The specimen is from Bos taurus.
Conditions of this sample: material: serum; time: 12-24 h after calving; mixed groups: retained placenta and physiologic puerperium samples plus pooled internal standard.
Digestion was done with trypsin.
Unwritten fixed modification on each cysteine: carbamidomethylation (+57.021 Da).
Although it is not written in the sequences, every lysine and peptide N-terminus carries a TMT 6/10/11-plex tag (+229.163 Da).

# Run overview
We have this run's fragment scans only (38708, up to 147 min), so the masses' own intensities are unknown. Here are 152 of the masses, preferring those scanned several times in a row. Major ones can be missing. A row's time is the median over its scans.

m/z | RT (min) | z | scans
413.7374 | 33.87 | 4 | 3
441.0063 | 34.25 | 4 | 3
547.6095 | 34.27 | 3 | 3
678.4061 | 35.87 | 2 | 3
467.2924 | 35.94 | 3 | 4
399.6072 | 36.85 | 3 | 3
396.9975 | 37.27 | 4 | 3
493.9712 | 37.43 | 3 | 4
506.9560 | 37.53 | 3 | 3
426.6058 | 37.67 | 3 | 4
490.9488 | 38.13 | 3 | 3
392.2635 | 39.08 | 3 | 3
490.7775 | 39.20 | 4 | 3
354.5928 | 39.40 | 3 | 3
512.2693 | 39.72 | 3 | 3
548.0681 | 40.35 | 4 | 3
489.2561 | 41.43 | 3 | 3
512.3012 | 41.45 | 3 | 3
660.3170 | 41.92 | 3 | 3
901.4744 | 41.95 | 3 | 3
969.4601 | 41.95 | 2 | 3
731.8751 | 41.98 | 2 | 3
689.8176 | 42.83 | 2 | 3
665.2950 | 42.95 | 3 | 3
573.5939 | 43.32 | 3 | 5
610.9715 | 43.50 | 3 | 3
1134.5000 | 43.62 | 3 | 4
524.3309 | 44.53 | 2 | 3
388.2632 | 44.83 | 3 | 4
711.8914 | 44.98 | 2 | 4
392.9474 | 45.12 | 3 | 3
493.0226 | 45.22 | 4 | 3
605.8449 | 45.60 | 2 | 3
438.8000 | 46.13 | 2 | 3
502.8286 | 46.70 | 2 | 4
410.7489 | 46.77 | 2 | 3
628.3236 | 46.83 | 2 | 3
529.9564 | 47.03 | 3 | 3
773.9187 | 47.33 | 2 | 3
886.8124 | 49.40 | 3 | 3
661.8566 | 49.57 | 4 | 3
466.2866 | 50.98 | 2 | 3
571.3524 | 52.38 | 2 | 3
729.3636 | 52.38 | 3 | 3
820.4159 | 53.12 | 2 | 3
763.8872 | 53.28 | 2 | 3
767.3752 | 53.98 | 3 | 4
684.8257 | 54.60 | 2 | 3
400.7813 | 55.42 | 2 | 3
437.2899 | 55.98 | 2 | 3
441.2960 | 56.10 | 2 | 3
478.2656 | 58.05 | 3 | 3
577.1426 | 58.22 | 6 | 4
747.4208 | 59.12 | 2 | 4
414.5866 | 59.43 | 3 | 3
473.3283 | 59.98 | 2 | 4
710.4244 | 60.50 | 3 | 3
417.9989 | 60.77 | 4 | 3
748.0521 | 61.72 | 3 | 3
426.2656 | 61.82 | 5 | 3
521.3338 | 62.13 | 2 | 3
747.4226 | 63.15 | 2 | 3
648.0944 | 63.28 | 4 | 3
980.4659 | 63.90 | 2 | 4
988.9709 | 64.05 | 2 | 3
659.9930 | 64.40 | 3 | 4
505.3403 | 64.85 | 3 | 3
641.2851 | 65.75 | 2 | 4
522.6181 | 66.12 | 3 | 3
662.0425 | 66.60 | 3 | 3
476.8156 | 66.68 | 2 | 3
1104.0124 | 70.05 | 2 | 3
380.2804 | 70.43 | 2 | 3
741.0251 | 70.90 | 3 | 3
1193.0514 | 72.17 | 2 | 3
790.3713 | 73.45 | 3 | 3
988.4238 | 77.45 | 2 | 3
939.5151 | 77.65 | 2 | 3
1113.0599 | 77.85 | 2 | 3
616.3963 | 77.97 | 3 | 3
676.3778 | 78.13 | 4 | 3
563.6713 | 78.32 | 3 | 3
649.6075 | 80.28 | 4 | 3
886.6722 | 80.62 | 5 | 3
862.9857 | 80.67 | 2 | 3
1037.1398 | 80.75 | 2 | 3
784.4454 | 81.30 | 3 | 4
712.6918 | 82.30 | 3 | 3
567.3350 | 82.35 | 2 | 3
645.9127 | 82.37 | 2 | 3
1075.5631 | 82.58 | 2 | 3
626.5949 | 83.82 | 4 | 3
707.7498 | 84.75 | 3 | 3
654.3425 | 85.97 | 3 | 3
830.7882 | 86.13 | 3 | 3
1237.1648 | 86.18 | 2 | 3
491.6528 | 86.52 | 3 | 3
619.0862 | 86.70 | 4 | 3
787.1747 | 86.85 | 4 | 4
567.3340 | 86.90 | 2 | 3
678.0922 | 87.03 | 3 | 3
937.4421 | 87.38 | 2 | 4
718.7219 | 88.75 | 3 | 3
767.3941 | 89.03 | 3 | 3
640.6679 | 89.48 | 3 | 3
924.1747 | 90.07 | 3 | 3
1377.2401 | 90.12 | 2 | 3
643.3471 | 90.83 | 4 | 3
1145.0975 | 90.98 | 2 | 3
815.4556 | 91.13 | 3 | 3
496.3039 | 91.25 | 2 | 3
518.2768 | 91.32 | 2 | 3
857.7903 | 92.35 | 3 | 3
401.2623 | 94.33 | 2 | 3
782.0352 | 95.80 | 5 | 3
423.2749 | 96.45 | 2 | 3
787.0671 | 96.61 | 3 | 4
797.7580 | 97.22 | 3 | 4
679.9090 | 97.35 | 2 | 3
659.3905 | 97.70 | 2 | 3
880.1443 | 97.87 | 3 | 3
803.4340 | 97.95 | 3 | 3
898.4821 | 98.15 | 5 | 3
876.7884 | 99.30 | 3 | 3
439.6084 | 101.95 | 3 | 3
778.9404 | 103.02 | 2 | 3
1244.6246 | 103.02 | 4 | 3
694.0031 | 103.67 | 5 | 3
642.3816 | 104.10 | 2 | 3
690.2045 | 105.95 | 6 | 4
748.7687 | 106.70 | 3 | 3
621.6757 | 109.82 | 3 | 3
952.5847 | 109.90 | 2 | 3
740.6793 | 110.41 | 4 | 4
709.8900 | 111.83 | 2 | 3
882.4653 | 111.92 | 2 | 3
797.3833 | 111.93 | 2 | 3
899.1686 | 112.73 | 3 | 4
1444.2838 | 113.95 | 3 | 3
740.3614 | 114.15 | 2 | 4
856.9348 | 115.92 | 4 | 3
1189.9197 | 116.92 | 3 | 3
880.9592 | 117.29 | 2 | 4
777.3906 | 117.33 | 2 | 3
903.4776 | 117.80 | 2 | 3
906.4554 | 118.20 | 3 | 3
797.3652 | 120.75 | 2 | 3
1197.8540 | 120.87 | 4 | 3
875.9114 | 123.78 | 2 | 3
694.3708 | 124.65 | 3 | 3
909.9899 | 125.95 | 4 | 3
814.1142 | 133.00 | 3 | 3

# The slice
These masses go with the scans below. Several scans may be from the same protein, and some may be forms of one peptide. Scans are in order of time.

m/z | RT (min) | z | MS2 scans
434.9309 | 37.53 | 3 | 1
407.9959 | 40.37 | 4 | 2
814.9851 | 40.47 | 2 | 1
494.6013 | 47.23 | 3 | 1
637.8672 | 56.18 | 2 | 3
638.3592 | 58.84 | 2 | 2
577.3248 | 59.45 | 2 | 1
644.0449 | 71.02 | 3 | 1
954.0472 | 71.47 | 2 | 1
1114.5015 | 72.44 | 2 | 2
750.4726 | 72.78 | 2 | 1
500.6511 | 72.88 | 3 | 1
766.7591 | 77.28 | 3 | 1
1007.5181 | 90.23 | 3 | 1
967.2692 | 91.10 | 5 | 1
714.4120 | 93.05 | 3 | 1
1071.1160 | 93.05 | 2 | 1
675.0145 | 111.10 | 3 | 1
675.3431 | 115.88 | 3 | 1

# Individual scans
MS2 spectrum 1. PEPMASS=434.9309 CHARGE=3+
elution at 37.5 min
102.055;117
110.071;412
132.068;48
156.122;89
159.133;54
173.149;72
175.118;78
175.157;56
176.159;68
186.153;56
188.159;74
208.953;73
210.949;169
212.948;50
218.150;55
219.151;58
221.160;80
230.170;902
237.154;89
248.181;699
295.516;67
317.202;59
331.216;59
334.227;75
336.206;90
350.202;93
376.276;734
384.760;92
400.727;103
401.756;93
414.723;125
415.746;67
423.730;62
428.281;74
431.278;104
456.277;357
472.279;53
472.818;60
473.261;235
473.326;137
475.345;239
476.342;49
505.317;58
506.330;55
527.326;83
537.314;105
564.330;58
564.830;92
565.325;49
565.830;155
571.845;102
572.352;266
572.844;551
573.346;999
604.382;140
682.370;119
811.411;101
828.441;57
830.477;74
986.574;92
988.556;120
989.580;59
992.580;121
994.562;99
Fragment assignments:
376.276 y1 +K
475.345 y2 +V
604.382 y3 +E
830.477 y5 +PE
415.746 y5 2+
986.574 y6 +R
317.202 b1 +S
237.154 b2 2+ +R
350.202 b4 2+ +PE
828.441 b5 +E
414.723 b5 2+
456.277 b2-NH3
682.370 b4-NH3
811.411 b5-NH3
102.055 immonium E
230.170 whole tag
Best hit: SRPEEVK - probable, 95%

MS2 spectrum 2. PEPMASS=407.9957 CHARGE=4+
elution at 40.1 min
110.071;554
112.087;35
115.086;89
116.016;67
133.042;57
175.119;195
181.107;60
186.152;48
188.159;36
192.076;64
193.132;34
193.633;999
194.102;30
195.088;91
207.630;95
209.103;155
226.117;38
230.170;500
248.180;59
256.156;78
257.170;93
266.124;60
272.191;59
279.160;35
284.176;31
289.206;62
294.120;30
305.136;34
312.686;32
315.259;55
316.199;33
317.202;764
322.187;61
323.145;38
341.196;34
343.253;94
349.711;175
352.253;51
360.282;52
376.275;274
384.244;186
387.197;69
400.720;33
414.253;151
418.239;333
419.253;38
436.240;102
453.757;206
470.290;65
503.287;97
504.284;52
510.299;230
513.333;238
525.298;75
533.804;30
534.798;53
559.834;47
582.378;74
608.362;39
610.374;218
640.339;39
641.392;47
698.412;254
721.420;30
Fragment assignments:
376.275 y1 +K
513.333 y2 +H
257.170 y2 2+
641.392 y3 +Q
698.412 y4 +G
349.711 y4 2+
418.239 y5 2+ +H
279.160 y5 3+
453.757 y6 2+ +A
510.299 y7 2+ +I
559.834 y8 2+ +V
608.362 y9 2+ +P
317.202 b1 +S
414.253 b2 +P
610.374 b4 +PV
312.686 y3-NH3 2+
341.196 y4-NH3 2+
289.206 a1
582.378 a4
181.107 internal AH-CO
195.088 internal HG
209.103 internal AH
266.124 internal QH
322.187 internal IAH
323.145 internal HGQ
110.071 immonium H
230.170 whole tag
Best hit: SPPVIAHGQHK - secure, 99%

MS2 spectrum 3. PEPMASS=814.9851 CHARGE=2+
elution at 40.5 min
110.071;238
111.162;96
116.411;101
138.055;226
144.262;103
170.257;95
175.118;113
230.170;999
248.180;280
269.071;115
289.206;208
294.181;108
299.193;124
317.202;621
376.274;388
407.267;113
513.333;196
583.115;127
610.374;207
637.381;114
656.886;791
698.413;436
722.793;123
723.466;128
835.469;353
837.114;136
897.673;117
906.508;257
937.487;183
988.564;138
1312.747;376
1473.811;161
The same neutral mass as scan 2, in a different charge state and at about the same time. Shared peaks include scan 2's b1, b4, y1, y2 and y4.
Fragment assignments:
376.274 y1 +K
513.333 y2 +H
698.413 y4 +GQ
835.469 y5 +H
906.508 y6 +A
1312.747 y10
656.886 y10 2+
317.202 b1 +S
610.374 b4 +PPV
723.466 b5 +I
988.564 b8 +AHG
289.206 a1
294.181 internal PPV
407.267 internal PPVI
110.071 immonium H
230.170 whole tag
Best hit: SPPVIAHGQHK - secure, 99%

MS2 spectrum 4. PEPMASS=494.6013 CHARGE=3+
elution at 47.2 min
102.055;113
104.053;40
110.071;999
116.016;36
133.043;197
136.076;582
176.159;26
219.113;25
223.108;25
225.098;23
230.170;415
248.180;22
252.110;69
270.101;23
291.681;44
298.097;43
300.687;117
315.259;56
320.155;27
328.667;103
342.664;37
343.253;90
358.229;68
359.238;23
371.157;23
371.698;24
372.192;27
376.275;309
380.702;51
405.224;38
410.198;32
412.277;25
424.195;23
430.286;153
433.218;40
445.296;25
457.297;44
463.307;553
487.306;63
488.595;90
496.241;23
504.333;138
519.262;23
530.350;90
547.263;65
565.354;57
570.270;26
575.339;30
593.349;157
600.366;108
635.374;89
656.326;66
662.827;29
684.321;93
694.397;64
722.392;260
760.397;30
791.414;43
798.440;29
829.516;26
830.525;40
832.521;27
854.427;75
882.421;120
Fragment assignments:
376.275 y1 +K
463.307 y2 +S
600.366 y3 +H
300.687 y3 2+
760.397 y4 +C
380.702 y4 2+
570.270 y7 2+ +SYE
343.253 b1 +I
430.286 b2 +S
593.349 b3 +Y
722.392 b4 +E
882.421 b5 +C
445.296 y2-H2O
291.681 y3-H2O 2+
371.698 y4-H2O 2+
372.192 y4-NH3 2+
412.277 b2-H2O
575.339 b3-H2O
315.259 a1
565.354 a3
694.397 a4
854.427 a5
488.595 prec-H2O 3+
225.098 internal HS
270.101 internal CH-CO
298.097 internal CH
102.055 immonium E
110.071 immonium H
133.043 immonium C(cam)
136.076 immonium Y
230.170 whole tag
Best hit: ISYECHSK - secure, 99%

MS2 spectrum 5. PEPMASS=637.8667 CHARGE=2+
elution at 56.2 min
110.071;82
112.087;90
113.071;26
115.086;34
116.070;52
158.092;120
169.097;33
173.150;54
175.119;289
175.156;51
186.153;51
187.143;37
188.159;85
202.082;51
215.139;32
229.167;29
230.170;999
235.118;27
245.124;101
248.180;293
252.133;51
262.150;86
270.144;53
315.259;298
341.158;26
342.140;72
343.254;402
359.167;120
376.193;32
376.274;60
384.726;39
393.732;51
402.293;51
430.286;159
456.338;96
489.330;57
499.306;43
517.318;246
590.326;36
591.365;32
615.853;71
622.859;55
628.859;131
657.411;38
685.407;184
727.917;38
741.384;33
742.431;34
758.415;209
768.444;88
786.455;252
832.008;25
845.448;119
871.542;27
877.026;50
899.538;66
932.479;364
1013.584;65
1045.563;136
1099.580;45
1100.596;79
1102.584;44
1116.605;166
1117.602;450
Fragment assignments:
175.119 y1 +R
262.150 y2 +S
376.193 y3 +N
590.326 y5 +TL
758.415 y7 +PA
845.448 y8 +S
932.479 y9 +S
343.254 b1 +L
430.286 b2 +S
517.318 b3 +S
685.407 b5 +PA
786.455 b6 +T
899.538 b7 +L
1013.584 b8 +N
158.092 y1-NH3
245.124 y2-NH3
359.167 y3-NH3
741.384 y7-NH3
499.306 b3-H2O
768.444 b6-H2O
315.259 a1
402.293 a2
657.411 a5
871.542 a7
628.859 prec-H2O 2+
169.097 internal PA
187.143 internal TL-CO
202.082 internal NS
215.139 internal TL
252.133 internal PAT-H2O
270.144 internal PAT
112.087 immonium R-NH3
230.170 whole tag
Best hit: LSSPATLNSR - secure, 99%

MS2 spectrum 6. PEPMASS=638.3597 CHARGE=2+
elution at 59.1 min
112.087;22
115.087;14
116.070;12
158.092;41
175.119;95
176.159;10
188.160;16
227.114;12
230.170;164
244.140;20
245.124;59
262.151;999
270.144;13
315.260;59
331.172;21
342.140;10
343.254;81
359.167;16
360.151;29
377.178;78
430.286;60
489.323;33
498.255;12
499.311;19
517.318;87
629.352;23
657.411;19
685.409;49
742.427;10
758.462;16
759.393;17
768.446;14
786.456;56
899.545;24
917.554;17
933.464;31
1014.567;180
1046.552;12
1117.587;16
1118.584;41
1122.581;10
Against scan 5, this peptide measures about 0.99 Da heavier. Recurring here: that scan's b1, b2, b3, b5, b6, b7, y1 and y2. Shifted by that mass: scan 5's b8 to 1014.567, y3 to 377.178, y7 to 759.393, y9 to 933.464.
Fragment assignments:
175.119 y1 +R
262.151 y2 +S
377.178 y3 +N(deam)
759.393 y7
933.464 y9 +SS
343.254 b1 +L
430.286 b2 +S
517.318 b3 +S
685.409 b5 +PA
786.456 b6 +T
899.545 b7 +L
1014.567 b8 +N(deam)
158.092 y1-NH3
244.140 y2-H2O
245.124 y2-NH3
359.167 y3-H2O
360.151 y3-NH3
499.311 b3-H2O
768.446 b6-H2O
315.260 a1
489.323 a3
657.411 a5
758.462 a6
629.352 prec-H2O 2+
270.144 internal PAT
498.255 internal PATLN(deam)
112.087 immonium R-NH3
230.170 whole tag
Best hit: LSSPATLN(deam)SR - secure, 99%

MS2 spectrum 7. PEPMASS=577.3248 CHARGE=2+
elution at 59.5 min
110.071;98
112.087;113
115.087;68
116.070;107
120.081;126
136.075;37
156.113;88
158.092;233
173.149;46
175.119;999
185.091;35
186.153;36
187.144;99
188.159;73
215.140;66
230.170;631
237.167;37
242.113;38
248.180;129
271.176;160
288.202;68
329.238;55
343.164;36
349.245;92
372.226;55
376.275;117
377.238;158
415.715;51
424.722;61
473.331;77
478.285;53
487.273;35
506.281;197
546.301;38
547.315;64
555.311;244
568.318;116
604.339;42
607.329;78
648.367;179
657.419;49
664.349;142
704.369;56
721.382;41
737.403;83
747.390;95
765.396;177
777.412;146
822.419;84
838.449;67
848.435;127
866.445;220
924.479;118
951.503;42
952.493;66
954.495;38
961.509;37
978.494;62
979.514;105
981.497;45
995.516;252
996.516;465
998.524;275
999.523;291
Fragment assignments:
175.119 y1 +R
288.202 y2 +L
547.315 y5 +GTT
648.367 y6 +T
777.412 y7 +E
377.238 b1 +F
506.281 b2 +E
607.329 b3 +T
664.349 b4 +G
765.396 b5 +T
866.445 b6 +T
158.092 y1-NH3
271.176 y2-NH3
372.226 y3-NH3
747.390 b5-H2O
848.435 b6-H2O
349.245 a1
478.285 a2
737.403 a5
838.449 a6
568.318 prec-H2O 2+
187.144 internal TL-CO
215.140 internal TL
112.087 immonium R-NH3
120.081 immonium F
230.170 whole tag
Best hit: FETGTTLR - secure, 99%

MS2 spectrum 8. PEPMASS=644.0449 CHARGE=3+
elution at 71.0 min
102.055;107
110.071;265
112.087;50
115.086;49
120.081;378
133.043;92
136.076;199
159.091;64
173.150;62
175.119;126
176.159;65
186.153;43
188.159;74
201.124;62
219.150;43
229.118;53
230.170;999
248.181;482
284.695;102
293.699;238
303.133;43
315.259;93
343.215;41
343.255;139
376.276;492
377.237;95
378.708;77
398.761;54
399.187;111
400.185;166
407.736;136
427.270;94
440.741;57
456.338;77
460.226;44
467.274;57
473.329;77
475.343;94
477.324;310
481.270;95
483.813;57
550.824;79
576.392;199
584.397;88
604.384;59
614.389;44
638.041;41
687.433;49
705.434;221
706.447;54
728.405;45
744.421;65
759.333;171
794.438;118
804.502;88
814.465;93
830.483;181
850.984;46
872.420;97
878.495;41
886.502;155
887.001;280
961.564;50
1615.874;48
Compared with scan 1, the neutral mass is about 627.34 Da heavier. The peaks in common include scan 1's y1, y2, y3 and y5. Moved by the same mass, divided by the ion's charge: that scan's b2 2+ to 550.824 (b7 2+ here).
Fragment assignments:
376.276 y1 +K
475.343 y2 +V
604.384 y3 +E
830.483 y5 +PE
794.438 y11 2+
343.255 b1 +L
456.338 b2 +L
584.397 b3 +Q
744.421 b4 +C
550.824 b7 2+ +LSR
315.259 a1
638.041 prec-H2O 3+
102.055 immonium E
112.087 immonium R-NH3
133.043 immonium C(cam)
230.170 whole tag
Best hit: LLQCLSRPEEVK - secure, 99%

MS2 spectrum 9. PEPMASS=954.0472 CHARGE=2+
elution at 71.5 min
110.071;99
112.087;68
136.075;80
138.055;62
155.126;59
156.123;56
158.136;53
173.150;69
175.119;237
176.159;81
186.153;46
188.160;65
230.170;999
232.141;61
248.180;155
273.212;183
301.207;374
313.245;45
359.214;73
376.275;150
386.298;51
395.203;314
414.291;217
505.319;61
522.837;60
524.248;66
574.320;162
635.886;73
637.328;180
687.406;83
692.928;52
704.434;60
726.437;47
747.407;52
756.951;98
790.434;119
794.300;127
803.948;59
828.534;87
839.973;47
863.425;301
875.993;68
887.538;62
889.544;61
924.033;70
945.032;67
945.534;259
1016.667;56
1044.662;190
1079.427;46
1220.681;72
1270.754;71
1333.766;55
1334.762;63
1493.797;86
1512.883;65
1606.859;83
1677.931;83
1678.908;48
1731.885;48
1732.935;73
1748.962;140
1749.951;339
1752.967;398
Fragment assignments:
175.119 y1 +R
232.141 y2 +G
395.203 y3 +Y
524.248 y4 +E
637.328 y5 +I
863.425 y7 +PE
1220.681 y8 +K
1333.766 y9 +L
1493.797 y10 +C
747.407 y10 2+
803.948 y11 2+ +L
301.207 b1 +A
414.291 b2 +L
574.320 b3 +C
687.406 b4 +L
1044.662 b5 +K
1270.754 b7 +PE
635.886 b7 2+
1512.883 b9 +IE
756.951 b9 2+
273.212 a1
386.298 a2
1016.667 a5
945.032 prec-H2O 2+
945.534 prec-NH3 2+
112.087 immonium R-NH3
136.075 immonium Y
230.170 whole tag
1334.762 y9 isotope
Best hit: ALCLKPEIEYGR - secure, 99%

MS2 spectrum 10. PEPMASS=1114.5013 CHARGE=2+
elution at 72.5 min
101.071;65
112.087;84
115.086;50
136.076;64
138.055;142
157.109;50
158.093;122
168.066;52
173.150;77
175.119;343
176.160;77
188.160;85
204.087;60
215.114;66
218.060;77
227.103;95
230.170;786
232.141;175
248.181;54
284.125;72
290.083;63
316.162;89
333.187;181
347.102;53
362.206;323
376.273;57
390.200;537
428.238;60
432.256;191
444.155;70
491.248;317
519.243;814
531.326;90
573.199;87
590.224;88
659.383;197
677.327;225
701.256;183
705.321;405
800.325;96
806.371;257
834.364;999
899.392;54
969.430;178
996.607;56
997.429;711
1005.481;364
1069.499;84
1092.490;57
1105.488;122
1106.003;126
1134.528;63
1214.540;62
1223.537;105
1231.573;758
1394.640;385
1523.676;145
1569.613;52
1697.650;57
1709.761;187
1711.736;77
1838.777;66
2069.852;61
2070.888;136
Fragment assignments:
175.119 y1 +R
232.141 y2 +G
333.187 y3 +T
432.256 y4 +V
531.326 y5 +V
659.383 y6 +Q
1005.481 y9 +GCE
1134.528 y10 +E
1231.573 y11 +P
1394.640 y12 +Y
1523.676 y13 +E
1709.761 y14 +W
390.200 b1 +C
519.243 b2 +E
705.321 b3 +W
834.364 b4 +E
997.429 b5 +Y
1569.613 b10
157.109 y1-H2O
158.093 y1-NH3
215.114 y2-NH3
316.162 y3-NH3
1214.540 y11-NH3
362.206 a1
491.248 a2
677.327 a3
806.371 a4
969.430 a5
1105.488 prec-H2O 2+
218.060 internal GC
227.103 internal PE
284.125 internal PEG
290.083 internal CE
347.102 internal EGC
444.155 internal PEGC
573.199 internal PEGCE
701.256 internal PEGCEQ
101.071 immonium Q
112.087 immonium R-NH3
136.076 immonium Y
230.170 whole tag
Best hit: CEWEYPEGCEQVVTGR - secure, 99%

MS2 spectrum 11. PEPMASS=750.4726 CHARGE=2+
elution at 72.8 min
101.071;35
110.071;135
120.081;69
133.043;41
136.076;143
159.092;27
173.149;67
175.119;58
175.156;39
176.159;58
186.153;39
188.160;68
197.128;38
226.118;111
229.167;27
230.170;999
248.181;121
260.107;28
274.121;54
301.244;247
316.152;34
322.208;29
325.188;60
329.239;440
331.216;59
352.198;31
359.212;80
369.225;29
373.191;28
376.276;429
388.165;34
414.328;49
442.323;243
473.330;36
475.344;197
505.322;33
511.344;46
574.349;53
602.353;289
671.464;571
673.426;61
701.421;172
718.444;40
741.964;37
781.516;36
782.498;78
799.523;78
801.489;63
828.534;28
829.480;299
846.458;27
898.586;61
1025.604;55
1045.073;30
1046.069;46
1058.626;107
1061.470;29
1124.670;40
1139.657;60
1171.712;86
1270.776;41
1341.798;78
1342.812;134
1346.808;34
Fragment assignments:
376.276 y1 +K
475.344 y2 +V
671.464 y4 +PV
799.523 y5 +Q
898.586 y6 +V
1058.626 y7 +C
1171.712 y8 +I
329.239 b1 +V
442.323 b2 +I
602.353 b3 +C
701.421 b4 +V
829.480 b5 +Q
1025.604 b7 +PV
1124.670 b8 +V
782.498 y5-NH3
301.244 a1
414.328 a2
673.426 a4
801.489 a5
741.964 prec-NH3 2+
197.128 internal PV
226.118 internal QP
260.107 internal CV
274.121 internal IC
325.188 internal VQP
373.191 internal ICV
388.165 internal CVQ
101.071 immonium Q
133.043 immonium C(cam)
230.170 whole tag
Best hit: VICVQPVVK - secure, 99%

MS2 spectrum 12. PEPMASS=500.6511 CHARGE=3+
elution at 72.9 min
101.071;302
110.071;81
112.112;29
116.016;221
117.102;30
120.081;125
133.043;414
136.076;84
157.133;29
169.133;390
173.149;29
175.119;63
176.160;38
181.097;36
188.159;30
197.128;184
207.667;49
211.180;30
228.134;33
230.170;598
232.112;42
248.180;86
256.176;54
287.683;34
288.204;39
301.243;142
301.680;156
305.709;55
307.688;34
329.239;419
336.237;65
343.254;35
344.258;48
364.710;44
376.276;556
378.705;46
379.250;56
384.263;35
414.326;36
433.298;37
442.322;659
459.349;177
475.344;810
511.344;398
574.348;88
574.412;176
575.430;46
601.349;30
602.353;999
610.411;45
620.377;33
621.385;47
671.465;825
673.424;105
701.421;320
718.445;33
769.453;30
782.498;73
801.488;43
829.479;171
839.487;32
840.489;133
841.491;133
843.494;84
The same neutral mass as scan 11, in a different charge state and at about the same time. Recurring here: scan 11's b1, b2, b3, b4, b5, y1, y2 and y4.
Fragment assignments:
376.276 y1 +K
475.344 y2 +V
574.412 y3 +V
671.465 y4 +P
336.237 y4 2+
329.239 b1 +V
442.322 b2 +I
602.353 b3 +C
701.421 b4 +V
829.479 b5 +Q
782.498 y5-NH3
301.243 a1
414.326 a2
673.424 a4
801.488 a5
169.133 internal PV-CO
197.128 internal PV
228.134 internal VQ
101.071 immonium Q
133.043 immonium C(cam)
230.170 whole tag
Best hit: VICVQPVVK - secure, 99%

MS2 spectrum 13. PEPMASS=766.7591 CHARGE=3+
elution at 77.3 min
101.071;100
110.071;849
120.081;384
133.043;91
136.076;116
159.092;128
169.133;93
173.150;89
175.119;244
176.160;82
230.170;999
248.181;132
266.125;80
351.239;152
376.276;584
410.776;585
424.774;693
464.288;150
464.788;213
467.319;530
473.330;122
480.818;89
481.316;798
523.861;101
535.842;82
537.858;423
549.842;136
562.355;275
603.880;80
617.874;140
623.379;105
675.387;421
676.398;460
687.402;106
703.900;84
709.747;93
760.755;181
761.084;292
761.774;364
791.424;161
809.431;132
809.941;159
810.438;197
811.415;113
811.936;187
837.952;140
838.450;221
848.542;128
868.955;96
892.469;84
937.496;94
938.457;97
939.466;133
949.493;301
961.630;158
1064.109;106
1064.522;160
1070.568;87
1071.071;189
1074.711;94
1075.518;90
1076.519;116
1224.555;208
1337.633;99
Fragment assignments:
376.276 y1 +K
562.355 y2 +W
676.398 y3 +N
791.424 y4 +D
892.469 y5 +T
949.493 y6 +G
1064.522 y7 +D
1224.555 y8 +C
1337.633 y9 +I
351.239 b2 2+ +KN
848.542 b3 +F
424.774 b3 2+
961.630 b4 +L
481.316 b4 2+
1074.711 b5 +I
537.858 b5 2+
617.874 b6 2+ +C
675.387 b7 2+ +D
703.900 b8 2+ +G
811.936 b10 2+ +TD
868.955 b11 2+ +N
760.755 prec-H2O 3+
761.084 prec-NH3 3+
120.081 immonium F
133.043 immonium C(cam)
159.092 immonium W
230.170 whole tag
Best hit: KNFLICDGTDNWK - secure, 99%

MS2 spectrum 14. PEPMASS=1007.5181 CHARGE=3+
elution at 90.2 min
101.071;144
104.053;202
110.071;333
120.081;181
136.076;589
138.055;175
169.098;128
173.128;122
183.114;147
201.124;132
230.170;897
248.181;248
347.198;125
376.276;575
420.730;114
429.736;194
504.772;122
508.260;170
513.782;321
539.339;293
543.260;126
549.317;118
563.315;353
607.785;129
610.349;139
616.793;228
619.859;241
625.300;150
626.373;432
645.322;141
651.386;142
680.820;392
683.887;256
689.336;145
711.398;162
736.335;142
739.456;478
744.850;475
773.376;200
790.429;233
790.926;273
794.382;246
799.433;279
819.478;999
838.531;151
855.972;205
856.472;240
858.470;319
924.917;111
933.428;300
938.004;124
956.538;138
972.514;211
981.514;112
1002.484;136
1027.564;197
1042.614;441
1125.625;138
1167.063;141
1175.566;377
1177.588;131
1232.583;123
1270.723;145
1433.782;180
Fragment assignments:
376.276 y1 +K
539.339 y2 +Y
626.373 y3 +S
739.456 y4 +L
838.531 y5 +V
1042.614 y7 +GF
1270.723 y9 +DI
1433.782 y10 +Y
508.260 b2 +YD
645.322 b3 +H
773.376 b4 +Q
1002.484 b6 +TQ
1232.583 b8 +TE
616.793 b8 2+
680.820 b9 2+ +Q
744.850 b10 2+ +Q
794.382 b11 2+ +V
933.428 b13 2+ +YD
543.260 b7-H2O 2+
607.785 b8-H2O 2+
736.335 b10-NH3 2+
924.917 b13-NH3 2+
173.128 internal LS-CO
183.114 internal LS-H2O
201.124 internal LS
101.071 immonium Q
110.071 immonium H
120.081 immonium F
136.076 immonium Y
230.170 whole tag
Best hit: YDHQTQTEQQVYDIGFVLSYK - secure, 99%

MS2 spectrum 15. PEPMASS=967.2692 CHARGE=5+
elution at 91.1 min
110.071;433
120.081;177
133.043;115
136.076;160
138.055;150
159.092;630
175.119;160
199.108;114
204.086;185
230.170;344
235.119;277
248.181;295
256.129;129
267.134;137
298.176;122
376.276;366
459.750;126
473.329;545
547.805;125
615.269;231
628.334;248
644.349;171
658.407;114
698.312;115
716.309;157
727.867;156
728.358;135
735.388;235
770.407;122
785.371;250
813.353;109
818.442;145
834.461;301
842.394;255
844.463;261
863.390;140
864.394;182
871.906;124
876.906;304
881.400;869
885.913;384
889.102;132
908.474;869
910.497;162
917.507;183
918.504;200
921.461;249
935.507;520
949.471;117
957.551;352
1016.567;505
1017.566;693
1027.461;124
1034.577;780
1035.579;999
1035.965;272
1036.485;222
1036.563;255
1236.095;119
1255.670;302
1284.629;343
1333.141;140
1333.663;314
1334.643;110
Fragment assignments:
175.119 y1 +R
908.474 y7
1255.670 y10 +PHI
628.334 y10 2+
1236.095 y21 2+
1284.629 y22 2+ +P
1333.141 y23 2+ +P
889.102 y23 3+
921.461 y24 3+ +P
644.349 b4
844.463 b6 +SL
957.551 b7 +I
547.805 b8 2+ +H
727.867 b11 2+ +CEA
785.371 b12 2+ +D
842.394 b13 2+ +N
885.913 b14 2+ +S
1035.965 b16 2+ +WN
876.906 b14-H2O 2+
1027.461 b16-NH3 2+
110.071 immonium H
133.043 immonium C(cam)
159.092 immonium W
230.170 whole tag
Best hit: LEGDSLIHCEADNSWNPPPPTCELN(deam)GCLGLPHIPHALWER - uncertain, 55%; alternatively LEGDSLIHCEADNSWNPPPPTCELNGCLGLPHIPHALWER as its M+1 isotope - outside chance, 15%

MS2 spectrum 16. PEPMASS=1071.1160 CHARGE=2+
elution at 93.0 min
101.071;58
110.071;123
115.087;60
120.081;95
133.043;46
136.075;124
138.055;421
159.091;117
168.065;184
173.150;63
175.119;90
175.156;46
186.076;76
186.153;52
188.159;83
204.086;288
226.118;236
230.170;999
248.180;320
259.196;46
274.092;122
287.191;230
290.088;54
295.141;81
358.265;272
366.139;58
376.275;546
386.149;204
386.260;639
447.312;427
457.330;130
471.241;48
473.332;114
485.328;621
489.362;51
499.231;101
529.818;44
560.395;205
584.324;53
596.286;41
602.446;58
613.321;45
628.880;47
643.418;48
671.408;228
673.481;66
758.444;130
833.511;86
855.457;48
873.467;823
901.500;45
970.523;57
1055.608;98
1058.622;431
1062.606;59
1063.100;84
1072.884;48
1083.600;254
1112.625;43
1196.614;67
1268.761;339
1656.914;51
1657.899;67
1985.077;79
Fragment assignments:
376.275 y1 +K
447.312 y2 +A
560.395 y3 +I
673.481 y4 +I
833.511 y5 +C
1058.622 y7 +PQ
529.818 y7 2+
1268.761 y9 +PL
287.191 b1 +G
386.260 b2 +V
485.328 b3 +V
671.408 b4 +W
758.444 b5 +S
873.467 b6 +D
970.523 b7 +P
1083.600 b8 +L
855.457 b6-H2O
259.196 a1
358.265 a2
457.330 a3
1055.608 a8
1062.606 prec-NH3 2+
226.118 internal PQ
386.149 internal PQC
499.231 internal LPQC
596.286 internal PLPQC
101.071 immonium Q
133.043 immonium C(cam)
159.091 immonium W
230.170 whole tag
1063.100 prec-NH3 2+ isotope
Best hit: GVVWSDPLPQCIIAK - secure, 99%

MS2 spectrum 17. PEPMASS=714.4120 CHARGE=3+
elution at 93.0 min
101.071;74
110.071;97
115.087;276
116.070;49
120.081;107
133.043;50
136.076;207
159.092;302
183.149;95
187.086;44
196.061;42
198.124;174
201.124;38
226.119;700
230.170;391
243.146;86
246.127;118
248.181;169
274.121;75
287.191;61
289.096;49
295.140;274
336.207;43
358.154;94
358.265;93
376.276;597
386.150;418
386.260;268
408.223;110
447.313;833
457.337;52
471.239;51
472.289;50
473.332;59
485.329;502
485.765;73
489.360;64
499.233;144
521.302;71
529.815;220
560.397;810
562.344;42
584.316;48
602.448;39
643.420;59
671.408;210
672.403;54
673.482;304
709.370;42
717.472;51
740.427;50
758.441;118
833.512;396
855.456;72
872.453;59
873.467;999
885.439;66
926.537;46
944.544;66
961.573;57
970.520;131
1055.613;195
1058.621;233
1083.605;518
The same neutral mass as scan 16, at another charge and at about the same time. Shared peaks include that scan's b8, y1, y2, y3, y4, y5, y7 and y7 2+.
Fragment assignments:
376.276 y1 +K
447.313 y2 +A
560.397 y3 +I
673.482 y4 +I
833.512 y5 +C
961.573 y6 +Q
1058.621 y7 +P
529.815 y7 2+
287.191 b1 +G
386.260 b2 +V
485.329 b3 +V
671.408 b4 +W
758.441 b5 +S
873.467 b6 +D
970.520 b7 +P
1083.605 b8 +L
944.544 y6-NH3
521.302 y7-NH3 2+
740.427 b5-H2O
855.456 b6-H2O
358.265 a2
457.337 a3
1055.613 a8
198.124 internal PQ-CO
226.119 internal PQ
274.121 internal WS
289.096 internal QC
386.150 internal PQC
499.233 internal LPQC
709.370 internal PLPQCI
101.071 immonium Q
133.043 immonium C(cam)
159.092 immonium W
230.170 whole tag
Best hit: GVVWSDPLPQCIIAK - secure, 99%

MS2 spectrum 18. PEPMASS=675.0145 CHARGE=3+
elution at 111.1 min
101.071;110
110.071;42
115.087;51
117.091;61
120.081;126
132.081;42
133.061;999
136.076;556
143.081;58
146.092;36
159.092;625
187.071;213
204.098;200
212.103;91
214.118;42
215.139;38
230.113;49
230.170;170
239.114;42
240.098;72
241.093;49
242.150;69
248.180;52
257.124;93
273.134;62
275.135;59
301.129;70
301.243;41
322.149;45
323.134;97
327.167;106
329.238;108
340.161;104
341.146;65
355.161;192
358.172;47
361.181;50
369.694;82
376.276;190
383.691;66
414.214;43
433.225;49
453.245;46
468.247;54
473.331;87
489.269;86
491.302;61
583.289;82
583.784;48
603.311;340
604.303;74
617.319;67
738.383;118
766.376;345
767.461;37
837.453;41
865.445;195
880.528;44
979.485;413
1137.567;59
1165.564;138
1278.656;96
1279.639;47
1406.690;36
Fragment assignments:
133.061 y1 +N
204.098 y2 +A
275.135 y3 +A
617.319 y6 +QTI
329.238 b1 +V
489.269 b2 +C
603.311 b3 +N
766.376 b4 +Y
865.445 b5 +V
979.485 b6 +N
1165.564 b7 +W
1278.656 b8 +I
187.071 y2-NH3
257.124 y3-H2O
301.243 a1
738.383 a4
837.453 a5
1137.567 a7
115.087 internal AA-CO
143.081 internal AA
212.103 internal QT-H2O
214.118 internal VN
215.139 internal TI
230.113 internal QT
242.150 internal IQ
273.134 internal NW-CO
301.129 internal NW
340.161 internal QQT-H2O
358.172 internal QQT
414.214 internal NWI
101.071 immonium Q
136.076 immonium Y
159.092 immonium W
230.170 whole tag
Best hit: VCNYVNWIQQTIAAN - secure, 99%

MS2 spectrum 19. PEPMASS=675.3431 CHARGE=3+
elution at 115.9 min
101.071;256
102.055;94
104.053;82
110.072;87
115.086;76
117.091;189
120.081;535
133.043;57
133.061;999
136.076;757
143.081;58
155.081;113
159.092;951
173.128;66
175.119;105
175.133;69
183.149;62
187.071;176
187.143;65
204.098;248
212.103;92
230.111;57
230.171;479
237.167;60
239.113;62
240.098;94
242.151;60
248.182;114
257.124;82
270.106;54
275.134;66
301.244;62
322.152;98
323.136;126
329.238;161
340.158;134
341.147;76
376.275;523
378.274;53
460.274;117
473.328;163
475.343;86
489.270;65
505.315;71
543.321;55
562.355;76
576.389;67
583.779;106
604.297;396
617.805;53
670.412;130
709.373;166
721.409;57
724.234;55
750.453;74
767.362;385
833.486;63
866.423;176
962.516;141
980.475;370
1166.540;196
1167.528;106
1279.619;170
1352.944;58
Compared with scan 18, the neutral mass is about 0.99 Da heavier. Shared peaks include that scan's b1, b2, y1, y2 and y3. Shifted by that mass: that scan's b3 to 604.297, b4 to 767.362, b5 to 866.423, b6 to 980.475, b7 to 1166.540.
Fragment assignments:
133.061 y1 +N
204.098 y2 +A
275.134 y3 +A
329.238 b1 +V
489.270 b2 +C
604.297 b3 +N(deam)
767.362 b4 +Y
866.423 b5 +V
980.475 b6 +N
1166.540 b7 +W
1279.619 b8 +I
187.071 y2-NH3
257.124 y3-H2O
301.244 a1
115.086 internal AA-CO
143.081 internal AA
212.103 internal QT-H2O
230.111 internal QT
242.151 internal IQ
101.071 immonium Q
133.043 immonium C(cam)
136.076 immonium Y
159.092 immonium W
230.171 whole tag
Best hit: VCN(deam)YVNWIQQTIAAN - secure, 99%

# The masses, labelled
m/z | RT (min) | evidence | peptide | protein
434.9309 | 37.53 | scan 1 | SRPEEVK | C4BPA
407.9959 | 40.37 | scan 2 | SPPVIAHGQHK | C4BPA
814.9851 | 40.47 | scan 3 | SPPVIAHGQHK | C4BPA
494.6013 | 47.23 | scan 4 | ISYECHSK | C4BPA
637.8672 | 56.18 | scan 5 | LSSPATLNSR | Trypsin (P00761) of Sus scrofa, a contaminant
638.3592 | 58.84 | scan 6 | LSSPATLN(deam)SR | Trypsin (P00761) of Sus scrofa, a contaminant
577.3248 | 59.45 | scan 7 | FETGTTLR | C4BPA
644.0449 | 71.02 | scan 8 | LLQCLSRPEEVK | C4BPA
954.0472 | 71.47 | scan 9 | ALCLKPEIEYGR | C4BPA
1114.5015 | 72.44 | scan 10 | CEWEYPEGCEQVVTGR | C4BPA
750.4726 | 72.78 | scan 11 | VICVQPVVK | C4BPA
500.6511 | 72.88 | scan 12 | VICVQPVVK | C4BPA
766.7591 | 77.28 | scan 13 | KNFLICDGTDNWK | C4BPA
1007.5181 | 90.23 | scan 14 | YDHQTQTEQQVYDIGFVLSYK | C4BPA
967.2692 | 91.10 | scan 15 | LEGDSLIHCEADNSWNPPPPTCELN(deam)GCLGLPHIPHALWER (uncertain) | C4BPA, if the peptide is right
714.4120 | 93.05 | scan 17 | GVVWSDPLPQCIIAK | C4BPA
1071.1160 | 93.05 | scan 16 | GVVWSDPLPQCIIAK | C4BPA
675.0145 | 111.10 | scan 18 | VCNYVNWIQQTIAAN | Trypsin (P00761) of Sus scrofa, a contaminant
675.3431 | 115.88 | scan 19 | VCN(deam)YVNWIQQTIAAN | Trypsin (P00761) of Sus scrofa, a contaminant

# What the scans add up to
- Scans 1, 2, 3, 4, 7, 8, 9, 10, 11, 12, 13, 14, 16 and 17: 11 peptides of C4b-binding protein alpha chain (C4BPA, Q28065). These scans cover residues 70-77, 90-102, 159-173, 237-245, 313-333, 398-405, 431-441, 485-496, 541-556 and 558-569 of its 610 residues. Scan 15 may belong here too.
- Scans 5, 6, 18 and 19: 2 peptides of Trypsin (P00761, Sus scrofa), a common contaminant. These scans cover residues 98-107 and 217-231 of its 231 residues.